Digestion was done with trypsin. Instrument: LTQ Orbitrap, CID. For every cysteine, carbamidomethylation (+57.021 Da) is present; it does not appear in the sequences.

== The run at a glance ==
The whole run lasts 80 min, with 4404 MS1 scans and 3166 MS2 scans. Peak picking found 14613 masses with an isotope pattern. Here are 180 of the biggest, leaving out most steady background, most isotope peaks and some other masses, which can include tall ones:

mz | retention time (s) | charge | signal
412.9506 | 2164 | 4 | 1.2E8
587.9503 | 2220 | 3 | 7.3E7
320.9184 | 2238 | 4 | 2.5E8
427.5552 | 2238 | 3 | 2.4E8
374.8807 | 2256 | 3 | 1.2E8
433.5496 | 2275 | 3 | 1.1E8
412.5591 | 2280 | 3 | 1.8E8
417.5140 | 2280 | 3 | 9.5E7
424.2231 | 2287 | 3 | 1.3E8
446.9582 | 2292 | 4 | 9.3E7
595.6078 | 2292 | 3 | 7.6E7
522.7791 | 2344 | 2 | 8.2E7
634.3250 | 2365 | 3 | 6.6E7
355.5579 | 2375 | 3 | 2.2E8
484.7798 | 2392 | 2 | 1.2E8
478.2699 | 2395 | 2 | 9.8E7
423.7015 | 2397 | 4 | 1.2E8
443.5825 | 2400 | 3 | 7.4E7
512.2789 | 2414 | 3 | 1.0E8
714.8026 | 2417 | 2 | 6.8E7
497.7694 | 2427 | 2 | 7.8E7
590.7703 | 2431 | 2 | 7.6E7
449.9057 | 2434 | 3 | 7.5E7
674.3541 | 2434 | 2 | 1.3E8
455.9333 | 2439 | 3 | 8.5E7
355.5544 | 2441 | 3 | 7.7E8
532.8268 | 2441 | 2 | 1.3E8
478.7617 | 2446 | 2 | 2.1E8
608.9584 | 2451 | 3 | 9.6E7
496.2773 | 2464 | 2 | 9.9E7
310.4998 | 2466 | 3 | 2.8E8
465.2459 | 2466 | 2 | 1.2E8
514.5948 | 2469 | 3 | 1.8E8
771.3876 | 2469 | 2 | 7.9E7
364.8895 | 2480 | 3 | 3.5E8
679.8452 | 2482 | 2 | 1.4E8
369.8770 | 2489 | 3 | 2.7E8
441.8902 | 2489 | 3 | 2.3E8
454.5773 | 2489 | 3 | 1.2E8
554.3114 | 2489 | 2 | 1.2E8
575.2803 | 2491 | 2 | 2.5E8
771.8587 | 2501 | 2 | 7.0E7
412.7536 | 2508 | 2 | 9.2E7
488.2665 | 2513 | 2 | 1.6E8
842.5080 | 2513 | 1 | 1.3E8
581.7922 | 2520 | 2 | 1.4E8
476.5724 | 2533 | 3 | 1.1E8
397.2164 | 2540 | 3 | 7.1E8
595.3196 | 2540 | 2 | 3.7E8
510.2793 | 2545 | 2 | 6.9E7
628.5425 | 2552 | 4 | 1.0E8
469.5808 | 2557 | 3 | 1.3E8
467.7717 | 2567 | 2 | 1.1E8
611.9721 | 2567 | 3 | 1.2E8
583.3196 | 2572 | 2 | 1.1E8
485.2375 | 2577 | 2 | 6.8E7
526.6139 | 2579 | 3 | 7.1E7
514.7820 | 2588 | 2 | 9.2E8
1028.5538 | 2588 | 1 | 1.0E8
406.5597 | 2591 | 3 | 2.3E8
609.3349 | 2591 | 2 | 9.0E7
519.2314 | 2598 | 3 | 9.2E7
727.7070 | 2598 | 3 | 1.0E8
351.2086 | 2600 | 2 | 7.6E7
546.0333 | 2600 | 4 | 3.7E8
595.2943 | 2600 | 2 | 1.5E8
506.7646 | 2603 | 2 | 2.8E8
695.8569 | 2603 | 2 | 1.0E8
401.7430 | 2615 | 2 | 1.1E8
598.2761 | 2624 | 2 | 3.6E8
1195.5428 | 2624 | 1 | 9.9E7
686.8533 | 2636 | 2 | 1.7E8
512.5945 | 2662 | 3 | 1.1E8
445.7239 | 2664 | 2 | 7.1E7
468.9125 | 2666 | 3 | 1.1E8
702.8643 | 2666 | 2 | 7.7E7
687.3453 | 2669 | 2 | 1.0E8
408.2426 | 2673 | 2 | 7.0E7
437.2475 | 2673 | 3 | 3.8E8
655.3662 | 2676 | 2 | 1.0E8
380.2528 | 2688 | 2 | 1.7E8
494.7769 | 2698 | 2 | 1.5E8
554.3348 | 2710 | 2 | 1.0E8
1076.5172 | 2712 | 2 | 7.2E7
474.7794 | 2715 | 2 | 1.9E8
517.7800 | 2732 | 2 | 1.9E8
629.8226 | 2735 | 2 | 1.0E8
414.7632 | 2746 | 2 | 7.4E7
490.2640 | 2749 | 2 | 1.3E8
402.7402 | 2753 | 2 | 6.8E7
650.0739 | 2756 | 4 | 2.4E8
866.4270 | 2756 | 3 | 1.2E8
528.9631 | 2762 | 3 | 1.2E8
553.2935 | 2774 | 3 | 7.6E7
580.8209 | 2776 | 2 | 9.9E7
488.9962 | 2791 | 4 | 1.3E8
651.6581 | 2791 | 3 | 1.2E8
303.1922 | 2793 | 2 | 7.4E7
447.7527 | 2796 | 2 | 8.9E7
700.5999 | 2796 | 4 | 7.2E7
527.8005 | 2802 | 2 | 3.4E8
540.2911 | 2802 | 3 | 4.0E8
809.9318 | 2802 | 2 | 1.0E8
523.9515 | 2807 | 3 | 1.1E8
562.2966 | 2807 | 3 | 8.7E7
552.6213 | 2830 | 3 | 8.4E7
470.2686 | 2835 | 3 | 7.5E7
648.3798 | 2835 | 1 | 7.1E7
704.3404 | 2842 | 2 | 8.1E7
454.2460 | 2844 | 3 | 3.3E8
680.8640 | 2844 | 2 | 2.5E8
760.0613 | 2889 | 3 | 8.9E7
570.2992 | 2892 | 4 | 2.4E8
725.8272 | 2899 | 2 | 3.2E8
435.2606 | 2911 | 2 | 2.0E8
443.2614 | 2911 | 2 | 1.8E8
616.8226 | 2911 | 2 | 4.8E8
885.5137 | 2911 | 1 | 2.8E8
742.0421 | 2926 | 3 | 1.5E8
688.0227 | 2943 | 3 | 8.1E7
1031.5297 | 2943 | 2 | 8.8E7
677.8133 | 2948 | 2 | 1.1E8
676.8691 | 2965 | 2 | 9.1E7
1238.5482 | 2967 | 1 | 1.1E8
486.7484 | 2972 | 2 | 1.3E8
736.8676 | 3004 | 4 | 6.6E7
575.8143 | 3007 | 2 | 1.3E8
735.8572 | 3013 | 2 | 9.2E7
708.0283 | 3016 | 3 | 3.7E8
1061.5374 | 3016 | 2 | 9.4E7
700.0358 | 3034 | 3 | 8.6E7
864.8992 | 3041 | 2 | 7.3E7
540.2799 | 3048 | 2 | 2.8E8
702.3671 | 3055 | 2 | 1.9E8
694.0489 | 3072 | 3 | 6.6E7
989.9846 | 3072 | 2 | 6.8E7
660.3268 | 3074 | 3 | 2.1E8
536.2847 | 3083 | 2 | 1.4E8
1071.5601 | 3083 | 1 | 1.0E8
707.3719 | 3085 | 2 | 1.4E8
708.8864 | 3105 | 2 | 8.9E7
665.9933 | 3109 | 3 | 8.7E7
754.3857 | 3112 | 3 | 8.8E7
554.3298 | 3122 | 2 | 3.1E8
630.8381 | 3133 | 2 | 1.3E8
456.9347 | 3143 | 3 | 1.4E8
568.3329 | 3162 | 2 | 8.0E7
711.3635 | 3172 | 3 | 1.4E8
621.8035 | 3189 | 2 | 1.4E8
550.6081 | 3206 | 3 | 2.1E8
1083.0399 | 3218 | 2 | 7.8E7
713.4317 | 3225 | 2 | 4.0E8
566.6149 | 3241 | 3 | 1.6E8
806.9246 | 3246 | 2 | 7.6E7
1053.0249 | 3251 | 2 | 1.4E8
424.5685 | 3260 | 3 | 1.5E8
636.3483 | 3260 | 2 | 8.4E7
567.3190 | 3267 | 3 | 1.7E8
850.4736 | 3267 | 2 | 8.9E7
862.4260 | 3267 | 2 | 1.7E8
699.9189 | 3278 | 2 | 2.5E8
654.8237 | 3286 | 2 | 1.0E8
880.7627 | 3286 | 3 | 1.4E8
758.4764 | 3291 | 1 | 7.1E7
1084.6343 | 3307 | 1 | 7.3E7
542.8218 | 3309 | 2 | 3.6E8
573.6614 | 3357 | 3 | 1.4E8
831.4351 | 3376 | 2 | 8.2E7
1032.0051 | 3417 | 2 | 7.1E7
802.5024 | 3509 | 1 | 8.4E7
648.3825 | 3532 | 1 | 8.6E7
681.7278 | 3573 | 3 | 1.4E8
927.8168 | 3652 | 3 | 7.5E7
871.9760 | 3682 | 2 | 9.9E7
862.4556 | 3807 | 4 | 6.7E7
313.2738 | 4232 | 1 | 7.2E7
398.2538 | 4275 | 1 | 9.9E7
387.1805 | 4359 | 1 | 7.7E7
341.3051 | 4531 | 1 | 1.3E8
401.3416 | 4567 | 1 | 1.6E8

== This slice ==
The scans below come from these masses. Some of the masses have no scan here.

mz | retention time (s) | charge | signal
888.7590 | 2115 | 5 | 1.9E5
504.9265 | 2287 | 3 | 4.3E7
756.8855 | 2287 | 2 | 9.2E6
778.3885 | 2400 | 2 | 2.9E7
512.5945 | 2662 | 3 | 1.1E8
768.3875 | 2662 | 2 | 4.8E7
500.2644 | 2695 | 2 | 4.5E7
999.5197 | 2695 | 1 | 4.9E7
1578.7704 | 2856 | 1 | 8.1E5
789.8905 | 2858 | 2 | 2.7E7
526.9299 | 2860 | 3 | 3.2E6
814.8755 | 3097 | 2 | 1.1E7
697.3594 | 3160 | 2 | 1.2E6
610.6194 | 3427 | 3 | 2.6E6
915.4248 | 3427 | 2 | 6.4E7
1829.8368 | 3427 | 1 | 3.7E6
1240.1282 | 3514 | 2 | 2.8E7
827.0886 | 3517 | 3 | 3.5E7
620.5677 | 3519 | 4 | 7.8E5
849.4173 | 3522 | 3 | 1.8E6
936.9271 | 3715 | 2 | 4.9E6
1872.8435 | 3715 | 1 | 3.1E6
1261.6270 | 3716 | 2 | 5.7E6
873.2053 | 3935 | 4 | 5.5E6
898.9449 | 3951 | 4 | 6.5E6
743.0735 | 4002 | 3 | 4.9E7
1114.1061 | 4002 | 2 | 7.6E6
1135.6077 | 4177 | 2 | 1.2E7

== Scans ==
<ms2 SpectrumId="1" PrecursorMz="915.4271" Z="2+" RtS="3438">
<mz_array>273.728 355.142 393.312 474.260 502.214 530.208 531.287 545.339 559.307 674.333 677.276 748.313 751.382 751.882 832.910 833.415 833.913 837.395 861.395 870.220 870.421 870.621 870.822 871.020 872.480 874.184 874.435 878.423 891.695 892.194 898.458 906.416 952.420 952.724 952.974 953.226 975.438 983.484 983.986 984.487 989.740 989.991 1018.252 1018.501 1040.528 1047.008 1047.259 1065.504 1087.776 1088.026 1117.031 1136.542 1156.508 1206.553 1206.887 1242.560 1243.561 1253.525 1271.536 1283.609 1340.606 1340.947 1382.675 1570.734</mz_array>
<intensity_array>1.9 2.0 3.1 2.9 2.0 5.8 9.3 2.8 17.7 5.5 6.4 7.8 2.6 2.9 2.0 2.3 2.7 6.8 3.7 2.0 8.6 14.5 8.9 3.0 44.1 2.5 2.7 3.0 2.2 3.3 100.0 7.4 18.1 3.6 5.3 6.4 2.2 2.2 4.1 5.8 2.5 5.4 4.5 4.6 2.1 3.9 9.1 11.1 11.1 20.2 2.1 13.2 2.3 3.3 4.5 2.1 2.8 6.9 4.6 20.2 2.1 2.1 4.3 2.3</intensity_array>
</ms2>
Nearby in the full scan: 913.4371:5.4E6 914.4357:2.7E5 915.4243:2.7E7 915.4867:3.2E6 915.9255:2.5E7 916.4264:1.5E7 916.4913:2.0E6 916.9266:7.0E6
Candidates:
* QMGMVFALDYDPVESK [99%]
Matched peaks:
- 559.307: y5+
- 674.333: y6+
- 837.395: y7+
- 952.420: y8+
- 1065.504: y9+
- 1136.542: y10+
- 1283.609: y11+
- 1382.675: y12+
- 1570.734: y14+
- 878.423: b8+
- 1156.508: b10+
- 1271.536: b11+
- 530.208: b5-NH3+
- 677.276: b6-NH3+
- 748.313: b7-NH3+
- 861.395: b8-NH3+
- 975.438: b9-H2O+
- 1253.525: b11-H2O+
- 906.416: p-H2O++

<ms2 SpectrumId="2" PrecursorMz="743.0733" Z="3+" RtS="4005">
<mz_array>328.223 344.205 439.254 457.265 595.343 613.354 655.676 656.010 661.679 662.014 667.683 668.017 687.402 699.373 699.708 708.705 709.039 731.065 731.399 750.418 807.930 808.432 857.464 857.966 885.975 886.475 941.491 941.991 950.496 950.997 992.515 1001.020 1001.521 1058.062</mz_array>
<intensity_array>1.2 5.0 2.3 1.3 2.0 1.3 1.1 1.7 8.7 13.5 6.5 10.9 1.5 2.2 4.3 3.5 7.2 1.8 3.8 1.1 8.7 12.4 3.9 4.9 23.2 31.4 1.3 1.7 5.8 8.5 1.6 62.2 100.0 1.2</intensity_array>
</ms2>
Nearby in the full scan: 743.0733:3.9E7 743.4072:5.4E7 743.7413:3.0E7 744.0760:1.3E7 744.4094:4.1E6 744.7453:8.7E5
Candidates:
* LITEGVDTLEGLALDWIGRR [90%]
Matched peaks:
- 687.402: y5+
- 344.205: y5++
- 750.418: y13++
- 807.930: y14++
- 857.464: y15++
- 885.975: y16++
- 950.496: y17++
- 1001.020: y18++
- 667.683: y18+++
- 328.223: b3+
- 457.265: b4+
- 613.354: b6+
- 941.491: y17-H2O++
- 941.991: y17-NH3++
- 992.515: y18-NH3++
- 439.254: b4-H2O+
- 595.343: b6-H2O+
- 668.017: y18+++ isotope
- 808.432: y14++ isotope
- 857.966: y15++ isotope
- 886.475: y16++ isotope
- 950.997: y17++ isotope
- 1001.521: y18++ isotope

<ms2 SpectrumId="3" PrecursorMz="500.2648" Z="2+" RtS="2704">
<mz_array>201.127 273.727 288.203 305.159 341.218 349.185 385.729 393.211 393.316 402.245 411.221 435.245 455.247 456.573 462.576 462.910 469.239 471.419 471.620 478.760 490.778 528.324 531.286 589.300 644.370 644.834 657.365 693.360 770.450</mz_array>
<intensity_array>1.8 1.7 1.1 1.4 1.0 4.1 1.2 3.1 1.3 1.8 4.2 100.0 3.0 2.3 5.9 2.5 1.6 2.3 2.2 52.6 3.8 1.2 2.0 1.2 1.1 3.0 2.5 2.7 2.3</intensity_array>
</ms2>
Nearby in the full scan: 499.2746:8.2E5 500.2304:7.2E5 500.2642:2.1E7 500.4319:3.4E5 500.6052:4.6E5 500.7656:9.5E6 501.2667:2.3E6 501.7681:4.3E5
Candidates:
* (+43.01)-SPQLENLR [90%]
Matched peaks:
- 288.203: y2+
- 402.245: y3+
- 531.286: y4+
- 644.370: y5+
- 435.245: y7++
- 469.239: b4+

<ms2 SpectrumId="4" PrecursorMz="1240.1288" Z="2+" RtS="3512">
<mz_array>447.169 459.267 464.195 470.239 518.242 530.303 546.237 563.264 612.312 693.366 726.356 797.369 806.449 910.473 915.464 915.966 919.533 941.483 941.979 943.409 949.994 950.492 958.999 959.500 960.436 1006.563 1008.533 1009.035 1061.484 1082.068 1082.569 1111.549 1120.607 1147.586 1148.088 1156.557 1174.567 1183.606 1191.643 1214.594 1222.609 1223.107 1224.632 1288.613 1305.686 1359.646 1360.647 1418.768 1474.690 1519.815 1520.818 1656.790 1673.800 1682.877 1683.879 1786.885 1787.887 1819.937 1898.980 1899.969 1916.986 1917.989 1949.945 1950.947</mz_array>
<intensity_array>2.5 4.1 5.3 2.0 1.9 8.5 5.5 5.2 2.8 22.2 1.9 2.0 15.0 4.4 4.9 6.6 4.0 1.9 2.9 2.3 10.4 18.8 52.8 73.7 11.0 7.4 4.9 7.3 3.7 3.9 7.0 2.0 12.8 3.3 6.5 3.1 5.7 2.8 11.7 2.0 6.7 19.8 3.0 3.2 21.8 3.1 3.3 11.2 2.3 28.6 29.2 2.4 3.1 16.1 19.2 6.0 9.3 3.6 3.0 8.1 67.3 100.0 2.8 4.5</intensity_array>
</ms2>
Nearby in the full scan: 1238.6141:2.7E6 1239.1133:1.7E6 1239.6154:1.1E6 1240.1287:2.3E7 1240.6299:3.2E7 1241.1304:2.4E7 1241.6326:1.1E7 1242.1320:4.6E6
Candidates:
* NAMFVPHYTLNANSIIYALNGR [99%]
Matched peaks:
- 459.267: y4+
- 530.303: y5+
- 693.366: y6+
- 806.449: y7+
- 919.533: y8+
- 1006.563: y9+
- 1120.607: y10+
- 1191.643: y11+
- 1305.686: y12+
- 1418.768: y13+
- 1519.815: y14+
- 1682.877: y15+
- 1819.937: y16+
- 910.473: y16++
- 1916.986: y17+
- 958.999: y17++
- 1008.533: y18++
- 1082.068: y19++
- 1147.586: y20++
- 464.195: b4+
- 563.264: b5+
- 797.369: b7+
- 960.436: b8+
- 1061.484: b9+
- 1174.567: b10+
- 1288.613: b11+
- 1359.646: b12+
- 1673.800: b15+
- 1786.885: b16+
- 1949.945: b17+
- 1898.980: y17-H2O+
- 1899.969: y17-NH3+
- 949.994: y17-H2O++
- 950.492: y17-NH3++
- 447.169: b4-NH3+
- 546.237: b5-NH3+
- 943.409: b8-NH3+
- 1156.557: b10-H2O+
- 1656.790: b15-NH3+
- 612.312: int PHYTL
- 726.356: int PHYTLN
- 959.500: y17++ isotope
- 1009.035: y18++ isotope
- 1082.569: y19++ isotope
- 1148.088: y20++ isotope
- 1360.647: b12+ isotope
- 1520.818: y14+ isotope
- 1683.879: y15+ isotope
- 1787.887: b16+ isotope
- 1917.989: y17+ isotope
- 1950.947: b17+ isotope

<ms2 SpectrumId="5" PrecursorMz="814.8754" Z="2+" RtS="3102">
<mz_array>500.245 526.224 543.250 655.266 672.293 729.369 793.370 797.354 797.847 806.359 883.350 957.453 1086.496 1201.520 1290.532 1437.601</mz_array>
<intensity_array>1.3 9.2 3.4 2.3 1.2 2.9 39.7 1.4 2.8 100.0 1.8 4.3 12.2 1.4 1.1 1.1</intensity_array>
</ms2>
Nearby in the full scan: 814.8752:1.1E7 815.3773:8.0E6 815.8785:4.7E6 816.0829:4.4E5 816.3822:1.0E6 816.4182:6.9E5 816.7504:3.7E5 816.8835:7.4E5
Candidates:
* (+43.01)-VREDENNPFYFR [40%]
Matched peaks:
- 729.369: y5+
- 957.453: y7+
- 1086.496: y8+
- 1201.520: y9+
- 543.250: b4+
- 672.293: b5+
- 526.224: b4-NH3+
- 655.266: b5-NH3+
- 883.350: b7-NH3+
- 1290.532: b10-NH3+
- 1437.601: b11-NH3+
- 806.359: p-NH3++

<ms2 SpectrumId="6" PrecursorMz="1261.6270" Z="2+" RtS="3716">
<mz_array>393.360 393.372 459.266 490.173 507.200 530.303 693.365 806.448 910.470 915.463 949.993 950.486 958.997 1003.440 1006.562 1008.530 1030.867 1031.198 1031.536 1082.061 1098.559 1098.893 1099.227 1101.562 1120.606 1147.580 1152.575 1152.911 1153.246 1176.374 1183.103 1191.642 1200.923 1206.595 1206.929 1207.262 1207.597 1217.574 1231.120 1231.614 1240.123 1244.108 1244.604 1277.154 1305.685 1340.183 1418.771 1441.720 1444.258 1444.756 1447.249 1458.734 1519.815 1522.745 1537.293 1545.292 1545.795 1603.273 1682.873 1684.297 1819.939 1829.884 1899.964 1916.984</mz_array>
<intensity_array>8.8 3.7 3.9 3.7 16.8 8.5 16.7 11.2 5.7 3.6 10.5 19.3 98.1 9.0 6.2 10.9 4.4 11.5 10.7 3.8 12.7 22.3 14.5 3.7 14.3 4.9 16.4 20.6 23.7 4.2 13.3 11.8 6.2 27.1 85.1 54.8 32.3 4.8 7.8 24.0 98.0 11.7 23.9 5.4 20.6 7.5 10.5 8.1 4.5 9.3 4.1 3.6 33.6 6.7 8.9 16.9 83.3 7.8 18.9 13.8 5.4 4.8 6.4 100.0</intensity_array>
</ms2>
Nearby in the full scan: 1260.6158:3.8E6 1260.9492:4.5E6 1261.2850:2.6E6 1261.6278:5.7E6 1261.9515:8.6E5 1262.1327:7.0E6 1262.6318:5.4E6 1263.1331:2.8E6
Relative to scan 4, the neutral mass is about 43.00 Da heavier. Recurring here: scan 4's y15+, y16+, y16++, y17+, y17++, y18++, y19++ and y20++. Shifted by that mass: that scan's b4+ to 507.200, b8+ to 1003.440, b10+ to 1217.574, b16+ to 1829.884.
Candidates:
* (+43.01)-NAMFVPHYTLNANSIIYALNGR [75%]
Matched peaks:
- 459.266: y4+
- 530.303: y5+
- 693.365: y6+
- 806.448: y7+
- 1006.562: y9+
- 1120.606: y10+
- 1191.642: y11+
- 1305.685: y12+
- 1418.771: y13+
- 1519.815: y14+
- 1682.873: y15+
- 1819.939: y16+
- 910.470: y16++
- 1916.984: y17+
- 958.997: y17++
- 1008.530: y18++
- 1082.061: y19++
- 1147.580: y20++
- 1183.103: y21++
- 507.200: b4+
- 1003.440: b8+
- 1217.574: b10+
- 1829.884: b16+
- 1899.964: y17-NH3+
- 949.993: y17-H2O++
- 950.486: y17-NH3++
- 490.173: b4-NH3+

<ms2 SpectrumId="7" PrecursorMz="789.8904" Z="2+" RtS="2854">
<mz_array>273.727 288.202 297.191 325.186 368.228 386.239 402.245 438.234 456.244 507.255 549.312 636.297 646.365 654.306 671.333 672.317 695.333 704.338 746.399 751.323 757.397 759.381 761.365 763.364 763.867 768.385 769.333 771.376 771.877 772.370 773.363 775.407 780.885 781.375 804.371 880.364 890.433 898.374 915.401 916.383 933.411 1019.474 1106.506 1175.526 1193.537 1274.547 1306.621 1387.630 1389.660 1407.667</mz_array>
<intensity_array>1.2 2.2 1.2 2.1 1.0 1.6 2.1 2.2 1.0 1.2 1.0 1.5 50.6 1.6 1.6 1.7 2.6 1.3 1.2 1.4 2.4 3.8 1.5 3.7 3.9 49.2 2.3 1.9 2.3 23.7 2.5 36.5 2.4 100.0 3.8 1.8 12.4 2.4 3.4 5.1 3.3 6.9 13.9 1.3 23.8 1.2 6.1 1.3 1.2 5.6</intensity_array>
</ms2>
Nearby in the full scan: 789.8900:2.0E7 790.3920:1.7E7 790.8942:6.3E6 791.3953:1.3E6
Candidates:
* (+43.01)-KTISSEDEPFNLR [90%]
Matched peaks:
- 288.202: y2+
- 402.245: y3+
- 549.312: y4+
- 646.365: y5+
- 775.407: y6+
- 890.433: y7+
- 1019.474: y8+
- 1106.506: y9+
- 1193.537: y10+
- 1306.621: y11+
- 1407.667: y12+
- 704.338: y12++
- 386.239: b3+
- 804.371: b7+
- 933.411: b8+
- 757.397: y6-H2O+
- 1175.526: y10-H2O+
- 1389.660: y12-H2O+
- 695.333: y12-H2O++
- 368.228: b3-H2O+
- 456.244: b4-NH3+
- 671.333: b6-H2O+
- 672.317: b6-NH3+
- 915.401: b8-H2O+
- 916.383: b8-NH3+
- 1274.547: b11-NH3+
- 1387.630: b12-NH3+
- 780.885: p-H2O++
- 781.375: p-NH3++

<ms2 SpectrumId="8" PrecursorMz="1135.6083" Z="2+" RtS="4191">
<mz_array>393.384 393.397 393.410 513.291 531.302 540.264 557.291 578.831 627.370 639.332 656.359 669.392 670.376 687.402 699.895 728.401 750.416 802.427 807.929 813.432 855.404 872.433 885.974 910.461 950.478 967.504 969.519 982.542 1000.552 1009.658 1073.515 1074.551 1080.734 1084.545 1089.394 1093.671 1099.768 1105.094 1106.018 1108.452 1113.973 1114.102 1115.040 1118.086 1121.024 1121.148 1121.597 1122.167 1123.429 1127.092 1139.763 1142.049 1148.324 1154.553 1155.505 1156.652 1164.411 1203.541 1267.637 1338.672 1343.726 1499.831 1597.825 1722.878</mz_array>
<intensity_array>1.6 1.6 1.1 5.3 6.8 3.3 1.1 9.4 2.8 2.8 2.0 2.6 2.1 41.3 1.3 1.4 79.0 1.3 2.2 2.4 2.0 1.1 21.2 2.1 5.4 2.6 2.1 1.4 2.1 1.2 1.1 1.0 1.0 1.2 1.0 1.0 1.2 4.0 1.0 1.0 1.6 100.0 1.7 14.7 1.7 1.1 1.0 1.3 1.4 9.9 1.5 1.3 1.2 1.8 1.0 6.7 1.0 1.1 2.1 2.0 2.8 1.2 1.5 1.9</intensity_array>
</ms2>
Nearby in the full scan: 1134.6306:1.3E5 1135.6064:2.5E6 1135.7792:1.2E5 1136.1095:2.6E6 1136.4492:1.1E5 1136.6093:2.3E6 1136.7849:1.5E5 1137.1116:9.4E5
Candidates: no confident match

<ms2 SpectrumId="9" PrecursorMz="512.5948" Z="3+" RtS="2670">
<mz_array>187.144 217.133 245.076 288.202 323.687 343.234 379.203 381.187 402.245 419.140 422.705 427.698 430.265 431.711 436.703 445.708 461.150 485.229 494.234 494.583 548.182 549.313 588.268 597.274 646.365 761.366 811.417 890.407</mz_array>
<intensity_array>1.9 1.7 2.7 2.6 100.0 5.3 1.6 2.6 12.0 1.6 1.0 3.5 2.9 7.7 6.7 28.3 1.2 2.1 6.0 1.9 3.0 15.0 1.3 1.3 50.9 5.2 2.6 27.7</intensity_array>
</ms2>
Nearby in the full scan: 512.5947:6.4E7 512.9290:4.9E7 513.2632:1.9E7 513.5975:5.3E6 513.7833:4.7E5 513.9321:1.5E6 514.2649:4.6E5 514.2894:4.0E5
Compared with scan 7, this peptide measures about 43.00 Da lighter. Recurring here: scan 7's y2+, y3+, y4+ and y5+. Shifted by that mass: scan 7's b3+ to 343.234, b7+ to 761.366, b8+ to 890.407.
Candidates:
* KTISSEDEPFNLR [99%]
Matched peaks:
- 288.202: y2+
- 402.245: y3+
- 549.313: y4+
- 646.365: y5+
- 323.687: y5++
- 597.274: y10++
- 343.234: b3+
- 430.265: b4+
- 761.366: b7+
- 381.187: b7++
- 890.407: b8+
- 445.708: b8++
- 494.234: b9++
- 379.203: y6-H2O++
- 588.268: y10-H2O++
- 436.703: b8-H2O++
- 485.229: b9-H2O++
- 245.076: int ED
- 419.140: int SSED
- 461.150: int SEDE

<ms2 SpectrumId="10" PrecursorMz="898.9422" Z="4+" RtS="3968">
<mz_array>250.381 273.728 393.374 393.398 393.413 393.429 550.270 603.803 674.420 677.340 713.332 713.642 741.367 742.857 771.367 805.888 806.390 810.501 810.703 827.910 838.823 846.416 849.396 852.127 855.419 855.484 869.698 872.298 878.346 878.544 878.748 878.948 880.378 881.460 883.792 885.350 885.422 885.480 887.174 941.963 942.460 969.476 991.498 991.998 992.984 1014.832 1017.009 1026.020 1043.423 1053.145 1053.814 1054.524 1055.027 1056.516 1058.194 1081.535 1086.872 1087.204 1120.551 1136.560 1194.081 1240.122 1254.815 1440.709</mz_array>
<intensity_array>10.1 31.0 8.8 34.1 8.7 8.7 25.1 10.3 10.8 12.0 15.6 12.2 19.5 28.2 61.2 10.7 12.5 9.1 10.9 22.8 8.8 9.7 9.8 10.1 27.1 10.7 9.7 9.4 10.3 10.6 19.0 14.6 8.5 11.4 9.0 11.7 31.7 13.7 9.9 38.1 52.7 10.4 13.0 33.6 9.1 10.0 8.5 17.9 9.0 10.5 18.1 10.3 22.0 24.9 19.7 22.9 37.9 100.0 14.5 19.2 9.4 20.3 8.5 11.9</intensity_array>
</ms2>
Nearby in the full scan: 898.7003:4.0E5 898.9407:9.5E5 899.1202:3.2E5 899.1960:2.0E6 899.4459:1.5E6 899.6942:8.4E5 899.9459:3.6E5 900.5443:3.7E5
Candidates:
* WFSQGSRPFIFQEVIDLGGEAIKGSEYFGNGR isolated at M+1 [40%]
* WFSQGSRPFIFQ(+0.98)EVIDLGGEAIKGSEYFGNGR [5%]
Matched peaks for the first candidate:
- 550.270: y5+
- 713.332: y6+
- 742.857: y14++
- 771.367: y15++
- 827.910: y16++
- 885.422: y17++
- 941.963: y18++
- 991.498: y19++
- 1086.872: y30+++
- 849.396: b7+
- 603.803: b10++
- 677.340: b11++
- 741.367: b12++
- 805.888: b13++
- 855.419: b14++
- 969.476: b16++
- 1026.020: b17++
- 1054.524: b18++
- 1014.832: b27+++
- 846.416: b14-H2O++
- 1017.009: b17-H2O++
- 806.390: b13++ isotope
- 942.460: y18++ isotope
- 991.998: y19++ isotope
- 1055.027: b18++ isotope
- 1087.204: y30+++ isotope

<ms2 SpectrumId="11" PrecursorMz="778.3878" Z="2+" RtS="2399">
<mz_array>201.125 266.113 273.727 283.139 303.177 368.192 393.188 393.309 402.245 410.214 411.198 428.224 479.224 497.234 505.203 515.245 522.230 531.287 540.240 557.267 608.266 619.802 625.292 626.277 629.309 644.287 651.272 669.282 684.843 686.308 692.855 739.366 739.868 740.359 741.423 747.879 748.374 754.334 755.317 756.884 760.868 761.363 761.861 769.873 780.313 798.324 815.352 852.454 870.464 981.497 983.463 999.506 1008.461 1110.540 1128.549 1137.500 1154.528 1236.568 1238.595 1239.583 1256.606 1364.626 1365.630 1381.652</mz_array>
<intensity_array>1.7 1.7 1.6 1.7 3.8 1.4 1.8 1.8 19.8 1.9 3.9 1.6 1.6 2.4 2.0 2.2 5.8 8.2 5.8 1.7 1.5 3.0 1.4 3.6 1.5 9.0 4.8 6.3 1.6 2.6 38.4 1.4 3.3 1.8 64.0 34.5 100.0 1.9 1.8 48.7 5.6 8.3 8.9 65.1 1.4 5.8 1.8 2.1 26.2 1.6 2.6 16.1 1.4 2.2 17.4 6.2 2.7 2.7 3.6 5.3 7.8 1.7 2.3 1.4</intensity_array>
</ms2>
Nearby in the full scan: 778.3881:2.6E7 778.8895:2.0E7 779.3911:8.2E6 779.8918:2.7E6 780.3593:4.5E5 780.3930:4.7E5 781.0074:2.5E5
Candidates:
* (+43.01)-QKQEEEPLEVQR [30%]
Matched peaks:
- 303.177: y2+
- 402.245: y3+
- 531.287: y4+
- 741.423: y6+
- 870.464: y7+
- 999.506: y8+
- 1128.549: y9+
- 1256.606: y10+
- 692.855: y11++
- 428.224: b3+
- 557.267: b4+
- 686.308: b5+
- 815.352: b6+
- 1154.528: b9+
- 1381.652: b11+
- 852.454: y7-H2O+
- 981.497: y8-H2O+
- 1110.540: y9-H2O+
- 1238.595: y10-H2O+
- 1239.583: y10-NH3+
- 619.802: y10-H2O++
- 283.139: b2-NH3+
- 410.214: b3-H2O+
- 411.198: b3-NH3+
- 540.240: b4-NH3+
- 669.282: b5-NH3+
- 798.324: b6-NH3+
- 1008.461: b8-NH3+
- 1137.500: b9-NH3+
- 1236.568: b10-NH3+
- 1364.626: b11-NH3+
- 769.873: p-NH3++
- 515.245: int KQEE
- 1365.630: b11-NH3+ isotope

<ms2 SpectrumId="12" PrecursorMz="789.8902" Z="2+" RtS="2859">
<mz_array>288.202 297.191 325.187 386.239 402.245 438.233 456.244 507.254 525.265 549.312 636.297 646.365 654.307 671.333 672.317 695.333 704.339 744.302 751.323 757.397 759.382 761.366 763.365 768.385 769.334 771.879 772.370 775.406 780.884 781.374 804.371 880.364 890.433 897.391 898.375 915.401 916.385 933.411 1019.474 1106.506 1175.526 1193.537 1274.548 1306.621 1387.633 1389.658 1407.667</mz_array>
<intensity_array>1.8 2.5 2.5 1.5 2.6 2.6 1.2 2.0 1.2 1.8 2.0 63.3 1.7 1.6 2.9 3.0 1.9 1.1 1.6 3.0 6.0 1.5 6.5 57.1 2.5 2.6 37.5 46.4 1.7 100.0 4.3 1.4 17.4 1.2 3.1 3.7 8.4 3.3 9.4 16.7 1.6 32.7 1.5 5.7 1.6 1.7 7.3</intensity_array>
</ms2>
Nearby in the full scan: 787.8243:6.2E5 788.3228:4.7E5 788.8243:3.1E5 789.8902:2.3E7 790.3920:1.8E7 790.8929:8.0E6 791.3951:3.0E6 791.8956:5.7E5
Same precursor as scan 7 and at about the same time. The peaks in common include scan 7's y6+, y7+, y8+, y9+, y10+, y11+, y12+ and y12++.
Candidates:
* (+43.01)-KTISSEDEPFNLR [90%]
Matched peaks:
- 288.202: y2+
- 402.245: y3+
- 549.312: y4+
- 646.365: y5+
- 775.406: y6+
- 890.433: y7+
- 1019.474: y8+
- 1106.506: y9+
- 1193.537: y10+
- 1306.621: y11+
- 1407.667: y12+
- 704.339: y12++
- 386.239: b3+
- 804.371: b7+
- 933.411: b8+
- 757.397: y6-H2O+
- 1175.526: y10-H2O+
- 1389.658: y12-H2O+
- 695.333: y12-H2O++
- 456.244: b4-NH3+
- 671.333: b6-H2O+
- 672.317: b6-NH3+
- 915.401: b8-H2O+
- 916.385: b8-NH3+
- 1274.548: b11-NH3+
- 1387.633: b12-NH3+
- 780.884: p-H2O++
- 781.374: p-NH3++

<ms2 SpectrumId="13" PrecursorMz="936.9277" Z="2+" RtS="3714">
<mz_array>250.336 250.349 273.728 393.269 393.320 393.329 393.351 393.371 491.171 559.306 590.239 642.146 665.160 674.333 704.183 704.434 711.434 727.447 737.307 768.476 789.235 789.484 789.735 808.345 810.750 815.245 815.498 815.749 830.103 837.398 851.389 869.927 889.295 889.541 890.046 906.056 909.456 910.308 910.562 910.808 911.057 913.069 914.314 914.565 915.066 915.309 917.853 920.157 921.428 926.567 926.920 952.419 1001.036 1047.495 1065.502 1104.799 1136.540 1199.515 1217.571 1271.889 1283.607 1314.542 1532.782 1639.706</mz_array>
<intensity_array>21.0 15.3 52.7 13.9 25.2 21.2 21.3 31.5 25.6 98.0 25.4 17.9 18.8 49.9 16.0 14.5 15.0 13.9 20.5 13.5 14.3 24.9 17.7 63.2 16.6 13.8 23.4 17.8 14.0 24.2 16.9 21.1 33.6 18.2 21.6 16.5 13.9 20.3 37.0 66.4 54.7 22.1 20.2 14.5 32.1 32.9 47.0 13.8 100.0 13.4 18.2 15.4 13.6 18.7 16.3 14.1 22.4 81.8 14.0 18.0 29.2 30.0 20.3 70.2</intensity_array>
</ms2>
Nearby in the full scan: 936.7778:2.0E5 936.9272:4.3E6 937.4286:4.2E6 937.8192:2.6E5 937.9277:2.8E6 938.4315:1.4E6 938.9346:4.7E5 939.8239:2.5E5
Compared with scan 1, this peptide measures about 43.00 Da heavier. The peaks in common include that scan's y5+, y6+, y7+, y8+, y9+, y10+ and y11+. Moved by the same mass: scan 1's b8+ to 921.428, b10+ to 1199.515, b11+ to 1314.542.
Candidates:
* (+43.01)-QMGMVFALDYDPVESK [90%]
Matched peaks:
- 559.306: y5+
- 674.333: y6+
- 837.398: y7+
- 952.419: y8+
- 1065.502: y9+
- 1136.540: y10+
- 1283.607: y11+
- 851.389: y15++
- 491.171: b4+
- 590.239: b5+
- 737.307: b6+
- 808.345: b7+
- 921.428: b8+
- 1199.515: b10+
- 1314.542: b11+
- 1639.706: b14+
- 1047.495: y9-H2O+

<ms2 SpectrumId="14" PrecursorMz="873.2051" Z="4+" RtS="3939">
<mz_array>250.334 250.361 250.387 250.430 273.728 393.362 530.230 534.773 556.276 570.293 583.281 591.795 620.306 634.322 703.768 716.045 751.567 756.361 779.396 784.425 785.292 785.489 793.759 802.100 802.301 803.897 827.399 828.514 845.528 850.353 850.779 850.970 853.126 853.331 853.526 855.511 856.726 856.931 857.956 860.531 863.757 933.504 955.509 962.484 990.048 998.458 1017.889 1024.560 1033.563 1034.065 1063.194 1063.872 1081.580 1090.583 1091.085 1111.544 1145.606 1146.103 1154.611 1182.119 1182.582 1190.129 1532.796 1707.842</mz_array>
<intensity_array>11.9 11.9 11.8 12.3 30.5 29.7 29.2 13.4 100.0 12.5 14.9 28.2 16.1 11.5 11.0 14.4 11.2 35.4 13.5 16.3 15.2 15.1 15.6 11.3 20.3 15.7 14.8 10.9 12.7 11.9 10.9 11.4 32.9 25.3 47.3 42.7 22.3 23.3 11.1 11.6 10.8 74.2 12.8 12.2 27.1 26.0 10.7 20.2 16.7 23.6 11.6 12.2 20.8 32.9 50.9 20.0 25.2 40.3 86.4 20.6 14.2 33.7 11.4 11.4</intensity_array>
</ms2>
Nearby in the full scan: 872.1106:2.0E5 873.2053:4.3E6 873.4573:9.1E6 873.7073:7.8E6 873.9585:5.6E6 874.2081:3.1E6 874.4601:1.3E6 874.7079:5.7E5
Candidates: unidentified

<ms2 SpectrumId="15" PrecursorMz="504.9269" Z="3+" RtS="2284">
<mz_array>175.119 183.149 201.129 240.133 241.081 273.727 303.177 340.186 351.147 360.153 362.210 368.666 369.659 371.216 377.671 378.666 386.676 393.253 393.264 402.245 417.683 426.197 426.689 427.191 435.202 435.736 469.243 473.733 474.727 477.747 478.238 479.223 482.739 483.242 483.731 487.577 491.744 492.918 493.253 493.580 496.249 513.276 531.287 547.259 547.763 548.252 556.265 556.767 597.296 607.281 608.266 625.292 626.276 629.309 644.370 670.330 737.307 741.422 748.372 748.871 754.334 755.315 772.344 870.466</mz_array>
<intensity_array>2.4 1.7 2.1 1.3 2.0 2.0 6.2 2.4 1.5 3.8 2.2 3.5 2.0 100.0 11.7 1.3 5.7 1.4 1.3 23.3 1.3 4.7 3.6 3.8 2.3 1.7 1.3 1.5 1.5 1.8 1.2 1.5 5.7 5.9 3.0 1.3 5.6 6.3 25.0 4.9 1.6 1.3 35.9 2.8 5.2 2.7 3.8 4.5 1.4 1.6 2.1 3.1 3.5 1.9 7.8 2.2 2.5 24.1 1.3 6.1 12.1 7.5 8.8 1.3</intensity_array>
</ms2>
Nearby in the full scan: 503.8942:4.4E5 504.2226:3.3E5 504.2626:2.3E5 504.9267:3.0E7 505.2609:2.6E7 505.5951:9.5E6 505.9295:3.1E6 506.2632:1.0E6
Candidates:
* QKQEEEPLEVQR [99%]
Matched peaks:
- 175.119: y1+
- 303.177: y2+
- 402.245: y3+
- 531.287: y4+
- 644.370: y5+
- 741.422: y6+
- 371.216: y6++
- 870.466: y7+
- 435.736: y7++
- 772.344: b6+
- 386.676: b6++
- 435.202: b7++
- 491.744: b8++
- 556.265: b9++
- 513.276: y4-H2O+
- 362.210: y6-H2O++
- 240.133: b2-NH3+
- 496.249: b4-H2O+
- 625.292: b5-H2O+
- 626.276: b5-NH3+
- 754.334: b6-H2O+
- 755.315: b6-NH3+
- 377.671: b6-H2O++
- 426.197: b7-H2O++
- 426.689: b7-NH3++
- 482.739: b8-H2O++
- 547.259: b9-H2O++
- 340.186: int EPL
- 427.191: b7-NH3++ isotope
- 483.242: b8-H2O++ isotope
- 556.767: b9++ isotope

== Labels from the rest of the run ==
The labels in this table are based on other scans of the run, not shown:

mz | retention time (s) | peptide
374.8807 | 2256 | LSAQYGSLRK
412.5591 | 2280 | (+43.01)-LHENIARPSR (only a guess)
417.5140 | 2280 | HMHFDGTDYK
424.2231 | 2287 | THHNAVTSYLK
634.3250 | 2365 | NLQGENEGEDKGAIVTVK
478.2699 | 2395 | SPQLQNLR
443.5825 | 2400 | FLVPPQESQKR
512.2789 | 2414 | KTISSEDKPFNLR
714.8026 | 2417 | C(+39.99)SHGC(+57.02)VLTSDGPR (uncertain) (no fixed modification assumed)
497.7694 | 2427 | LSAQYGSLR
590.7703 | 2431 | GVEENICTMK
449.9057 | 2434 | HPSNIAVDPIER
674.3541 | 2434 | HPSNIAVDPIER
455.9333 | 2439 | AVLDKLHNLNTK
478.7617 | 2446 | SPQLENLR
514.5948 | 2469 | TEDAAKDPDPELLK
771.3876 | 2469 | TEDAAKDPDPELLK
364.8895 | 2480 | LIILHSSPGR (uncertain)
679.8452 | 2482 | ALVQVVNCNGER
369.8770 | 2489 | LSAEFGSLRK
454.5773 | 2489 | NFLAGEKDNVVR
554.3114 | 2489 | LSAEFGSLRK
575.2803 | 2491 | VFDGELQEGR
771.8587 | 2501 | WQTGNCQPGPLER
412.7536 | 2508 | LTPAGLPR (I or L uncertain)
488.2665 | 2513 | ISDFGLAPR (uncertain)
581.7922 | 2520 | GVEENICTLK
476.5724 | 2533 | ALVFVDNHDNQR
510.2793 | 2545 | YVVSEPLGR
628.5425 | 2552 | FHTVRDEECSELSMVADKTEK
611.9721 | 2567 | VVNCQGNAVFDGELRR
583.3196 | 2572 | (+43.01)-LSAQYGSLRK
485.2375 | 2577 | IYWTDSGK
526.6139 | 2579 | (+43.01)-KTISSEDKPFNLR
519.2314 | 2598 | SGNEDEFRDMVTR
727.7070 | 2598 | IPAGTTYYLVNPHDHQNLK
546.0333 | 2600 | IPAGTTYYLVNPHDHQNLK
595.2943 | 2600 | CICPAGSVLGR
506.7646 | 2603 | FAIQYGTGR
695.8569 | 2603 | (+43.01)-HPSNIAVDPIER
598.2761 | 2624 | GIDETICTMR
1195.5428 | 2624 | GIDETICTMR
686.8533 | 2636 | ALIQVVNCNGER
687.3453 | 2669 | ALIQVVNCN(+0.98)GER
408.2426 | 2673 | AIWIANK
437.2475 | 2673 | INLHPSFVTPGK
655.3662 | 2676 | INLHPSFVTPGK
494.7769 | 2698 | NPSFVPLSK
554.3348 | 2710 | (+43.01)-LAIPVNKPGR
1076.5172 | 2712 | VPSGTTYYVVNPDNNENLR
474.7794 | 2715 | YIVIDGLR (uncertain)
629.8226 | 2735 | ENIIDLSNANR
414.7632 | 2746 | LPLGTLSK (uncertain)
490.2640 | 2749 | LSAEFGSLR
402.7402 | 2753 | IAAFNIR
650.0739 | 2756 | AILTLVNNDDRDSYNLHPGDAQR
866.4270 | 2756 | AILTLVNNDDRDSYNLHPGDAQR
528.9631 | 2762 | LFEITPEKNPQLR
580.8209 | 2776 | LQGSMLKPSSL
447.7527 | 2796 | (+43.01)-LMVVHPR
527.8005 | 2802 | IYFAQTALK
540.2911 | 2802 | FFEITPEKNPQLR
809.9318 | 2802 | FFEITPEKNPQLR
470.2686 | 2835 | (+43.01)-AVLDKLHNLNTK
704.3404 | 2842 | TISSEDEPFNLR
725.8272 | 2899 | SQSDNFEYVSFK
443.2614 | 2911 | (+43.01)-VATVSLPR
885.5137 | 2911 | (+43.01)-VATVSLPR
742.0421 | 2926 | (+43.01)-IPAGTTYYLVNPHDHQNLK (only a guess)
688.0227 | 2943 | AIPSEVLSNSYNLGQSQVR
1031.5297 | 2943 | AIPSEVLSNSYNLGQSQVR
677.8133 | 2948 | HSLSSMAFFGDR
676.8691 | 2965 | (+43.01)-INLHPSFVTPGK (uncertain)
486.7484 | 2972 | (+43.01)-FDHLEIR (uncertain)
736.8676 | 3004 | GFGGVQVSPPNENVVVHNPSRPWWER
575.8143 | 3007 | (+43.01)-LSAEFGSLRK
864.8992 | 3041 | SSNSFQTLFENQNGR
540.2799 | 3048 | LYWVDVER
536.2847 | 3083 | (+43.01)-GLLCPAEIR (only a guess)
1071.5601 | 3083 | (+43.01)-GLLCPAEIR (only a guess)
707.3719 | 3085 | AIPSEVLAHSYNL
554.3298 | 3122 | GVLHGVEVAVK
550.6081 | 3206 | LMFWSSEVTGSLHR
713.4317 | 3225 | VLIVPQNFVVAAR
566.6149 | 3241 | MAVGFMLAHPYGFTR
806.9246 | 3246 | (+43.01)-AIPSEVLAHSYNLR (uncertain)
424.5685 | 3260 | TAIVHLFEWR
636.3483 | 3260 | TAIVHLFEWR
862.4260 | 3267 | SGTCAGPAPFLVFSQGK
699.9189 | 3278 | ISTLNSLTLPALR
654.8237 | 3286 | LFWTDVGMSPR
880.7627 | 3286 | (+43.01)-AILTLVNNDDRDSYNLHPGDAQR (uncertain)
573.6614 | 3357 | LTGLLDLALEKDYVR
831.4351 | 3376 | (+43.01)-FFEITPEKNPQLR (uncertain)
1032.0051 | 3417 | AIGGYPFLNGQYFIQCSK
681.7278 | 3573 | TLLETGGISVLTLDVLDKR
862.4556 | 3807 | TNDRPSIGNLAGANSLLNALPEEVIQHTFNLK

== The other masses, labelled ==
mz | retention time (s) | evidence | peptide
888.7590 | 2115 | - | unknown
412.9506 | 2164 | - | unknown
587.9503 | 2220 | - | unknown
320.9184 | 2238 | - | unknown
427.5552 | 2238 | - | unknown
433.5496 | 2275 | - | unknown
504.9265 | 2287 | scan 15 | QKQEEEPLEVQR
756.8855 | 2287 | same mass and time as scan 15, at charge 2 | QKQEEEPLEVQR
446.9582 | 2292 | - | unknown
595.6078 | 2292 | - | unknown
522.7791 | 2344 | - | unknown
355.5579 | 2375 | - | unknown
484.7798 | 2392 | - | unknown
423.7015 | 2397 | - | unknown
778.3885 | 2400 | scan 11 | (+43.01)-QKQEEEPLEVQR (only a guess)
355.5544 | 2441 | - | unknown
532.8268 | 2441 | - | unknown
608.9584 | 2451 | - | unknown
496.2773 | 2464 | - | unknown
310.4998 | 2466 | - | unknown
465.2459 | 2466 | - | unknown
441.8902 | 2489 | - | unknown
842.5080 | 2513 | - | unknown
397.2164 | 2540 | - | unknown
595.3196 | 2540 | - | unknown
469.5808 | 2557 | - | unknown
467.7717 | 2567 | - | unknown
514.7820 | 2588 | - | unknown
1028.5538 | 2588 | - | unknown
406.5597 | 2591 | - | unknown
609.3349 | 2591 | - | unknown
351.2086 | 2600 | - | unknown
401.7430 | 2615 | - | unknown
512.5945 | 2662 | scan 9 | KTISSEDEPFNLR
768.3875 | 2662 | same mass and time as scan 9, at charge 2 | KTISSEDEPFNLR
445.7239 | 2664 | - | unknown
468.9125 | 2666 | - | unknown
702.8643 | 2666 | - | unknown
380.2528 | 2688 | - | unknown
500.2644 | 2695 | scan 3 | (+43.01)-SPQLENLR
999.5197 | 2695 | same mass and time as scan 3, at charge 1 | (+43.01)-SPQLENLR
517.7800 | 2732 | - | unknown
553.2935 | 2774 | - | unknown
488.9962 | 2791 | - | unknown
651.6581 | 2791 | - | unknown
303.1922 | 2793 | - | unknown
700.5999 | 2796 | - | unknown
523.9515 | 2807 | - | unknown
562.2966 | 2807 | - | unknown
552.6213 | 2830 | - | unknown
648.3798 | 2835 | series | likely a PEG-type polymer or detergent, one of a series with steps of C2H4O
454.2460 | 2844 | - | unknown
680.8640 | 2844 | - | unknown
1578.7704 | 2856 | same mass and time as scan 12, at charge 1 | (+43.01)-KTISSEDEPFNLR
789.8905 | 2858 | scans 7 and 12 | (+43.01)-KTISSEDEPFNLR
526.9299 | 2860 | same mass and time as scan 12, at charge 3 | (+43.01)-KTISSEDEPFNLR
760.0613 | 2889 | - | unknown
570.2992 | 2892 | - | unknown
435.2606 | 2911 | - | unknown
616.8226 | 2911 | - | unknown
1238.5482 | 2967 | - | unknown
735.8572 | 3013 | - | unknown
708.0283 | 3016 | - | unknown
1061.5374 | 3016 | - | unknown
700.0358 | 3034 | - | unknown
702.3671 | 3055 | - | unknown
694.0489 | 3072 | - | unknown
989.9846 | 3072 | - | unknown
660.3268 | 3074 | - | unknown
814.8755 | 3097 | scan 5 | (+43.01)-VREDENNPFYFR (only a guess)
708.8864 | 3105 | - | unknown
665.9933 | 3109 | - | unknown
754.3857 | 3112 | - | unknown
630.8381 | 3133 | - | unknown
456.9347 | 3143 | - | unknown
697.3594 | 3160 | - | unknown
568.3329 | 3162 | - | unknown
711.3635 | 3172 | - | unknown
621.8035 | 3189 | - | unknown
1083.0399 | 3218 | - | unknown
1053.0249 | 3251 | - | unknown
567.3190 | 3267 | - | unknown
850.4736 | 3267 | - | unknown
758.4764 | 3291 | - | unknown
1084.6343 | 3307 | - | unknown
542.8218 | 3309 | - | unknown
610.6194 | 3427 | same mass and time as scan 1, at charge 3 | QMGMVFALDYDPVESK
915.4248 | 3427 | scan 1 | QMGMVFALDYDPVESK
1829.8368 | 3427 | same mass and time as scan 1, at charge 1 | QMGMVFALDYDPVESK
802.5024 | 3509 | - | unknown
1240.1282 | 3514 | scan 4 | NAMFVPHYTLNANSIIYALNGR
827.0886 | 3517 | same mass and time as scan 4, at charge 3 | NAMFVPHYTLNANSIIYALNGR
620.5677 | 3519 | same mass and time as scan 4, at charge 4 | NAMFVPHYTLNANSIIYALNGR
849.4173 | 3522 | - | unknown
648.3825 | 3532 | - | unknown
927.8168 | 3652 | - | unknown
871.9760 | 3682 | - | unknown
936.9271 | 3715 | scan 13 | (+43.01)-QMGMVFALDYDPVESK
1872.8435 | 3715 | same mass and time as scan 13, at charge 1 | (+43.01)-QMGMVFALDYDPVESK
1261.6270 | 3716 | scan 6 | (+43.01)-NAMFVPHYTLNANSIIYALNGR (uncertain)
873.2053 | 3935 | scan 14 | unknown
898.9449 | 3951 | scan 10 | WFSQGSRPFIFQEVIDLGGEAIKGSEYFGNGR isolated at M+1 (only a guess)
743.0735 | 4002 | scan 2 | LITEGVDTLEGLALDWIGRR
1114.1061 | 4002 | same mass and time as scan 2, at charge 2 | LITEGVDTLEGLALDWIGRR
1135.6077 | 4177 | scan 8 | unknown
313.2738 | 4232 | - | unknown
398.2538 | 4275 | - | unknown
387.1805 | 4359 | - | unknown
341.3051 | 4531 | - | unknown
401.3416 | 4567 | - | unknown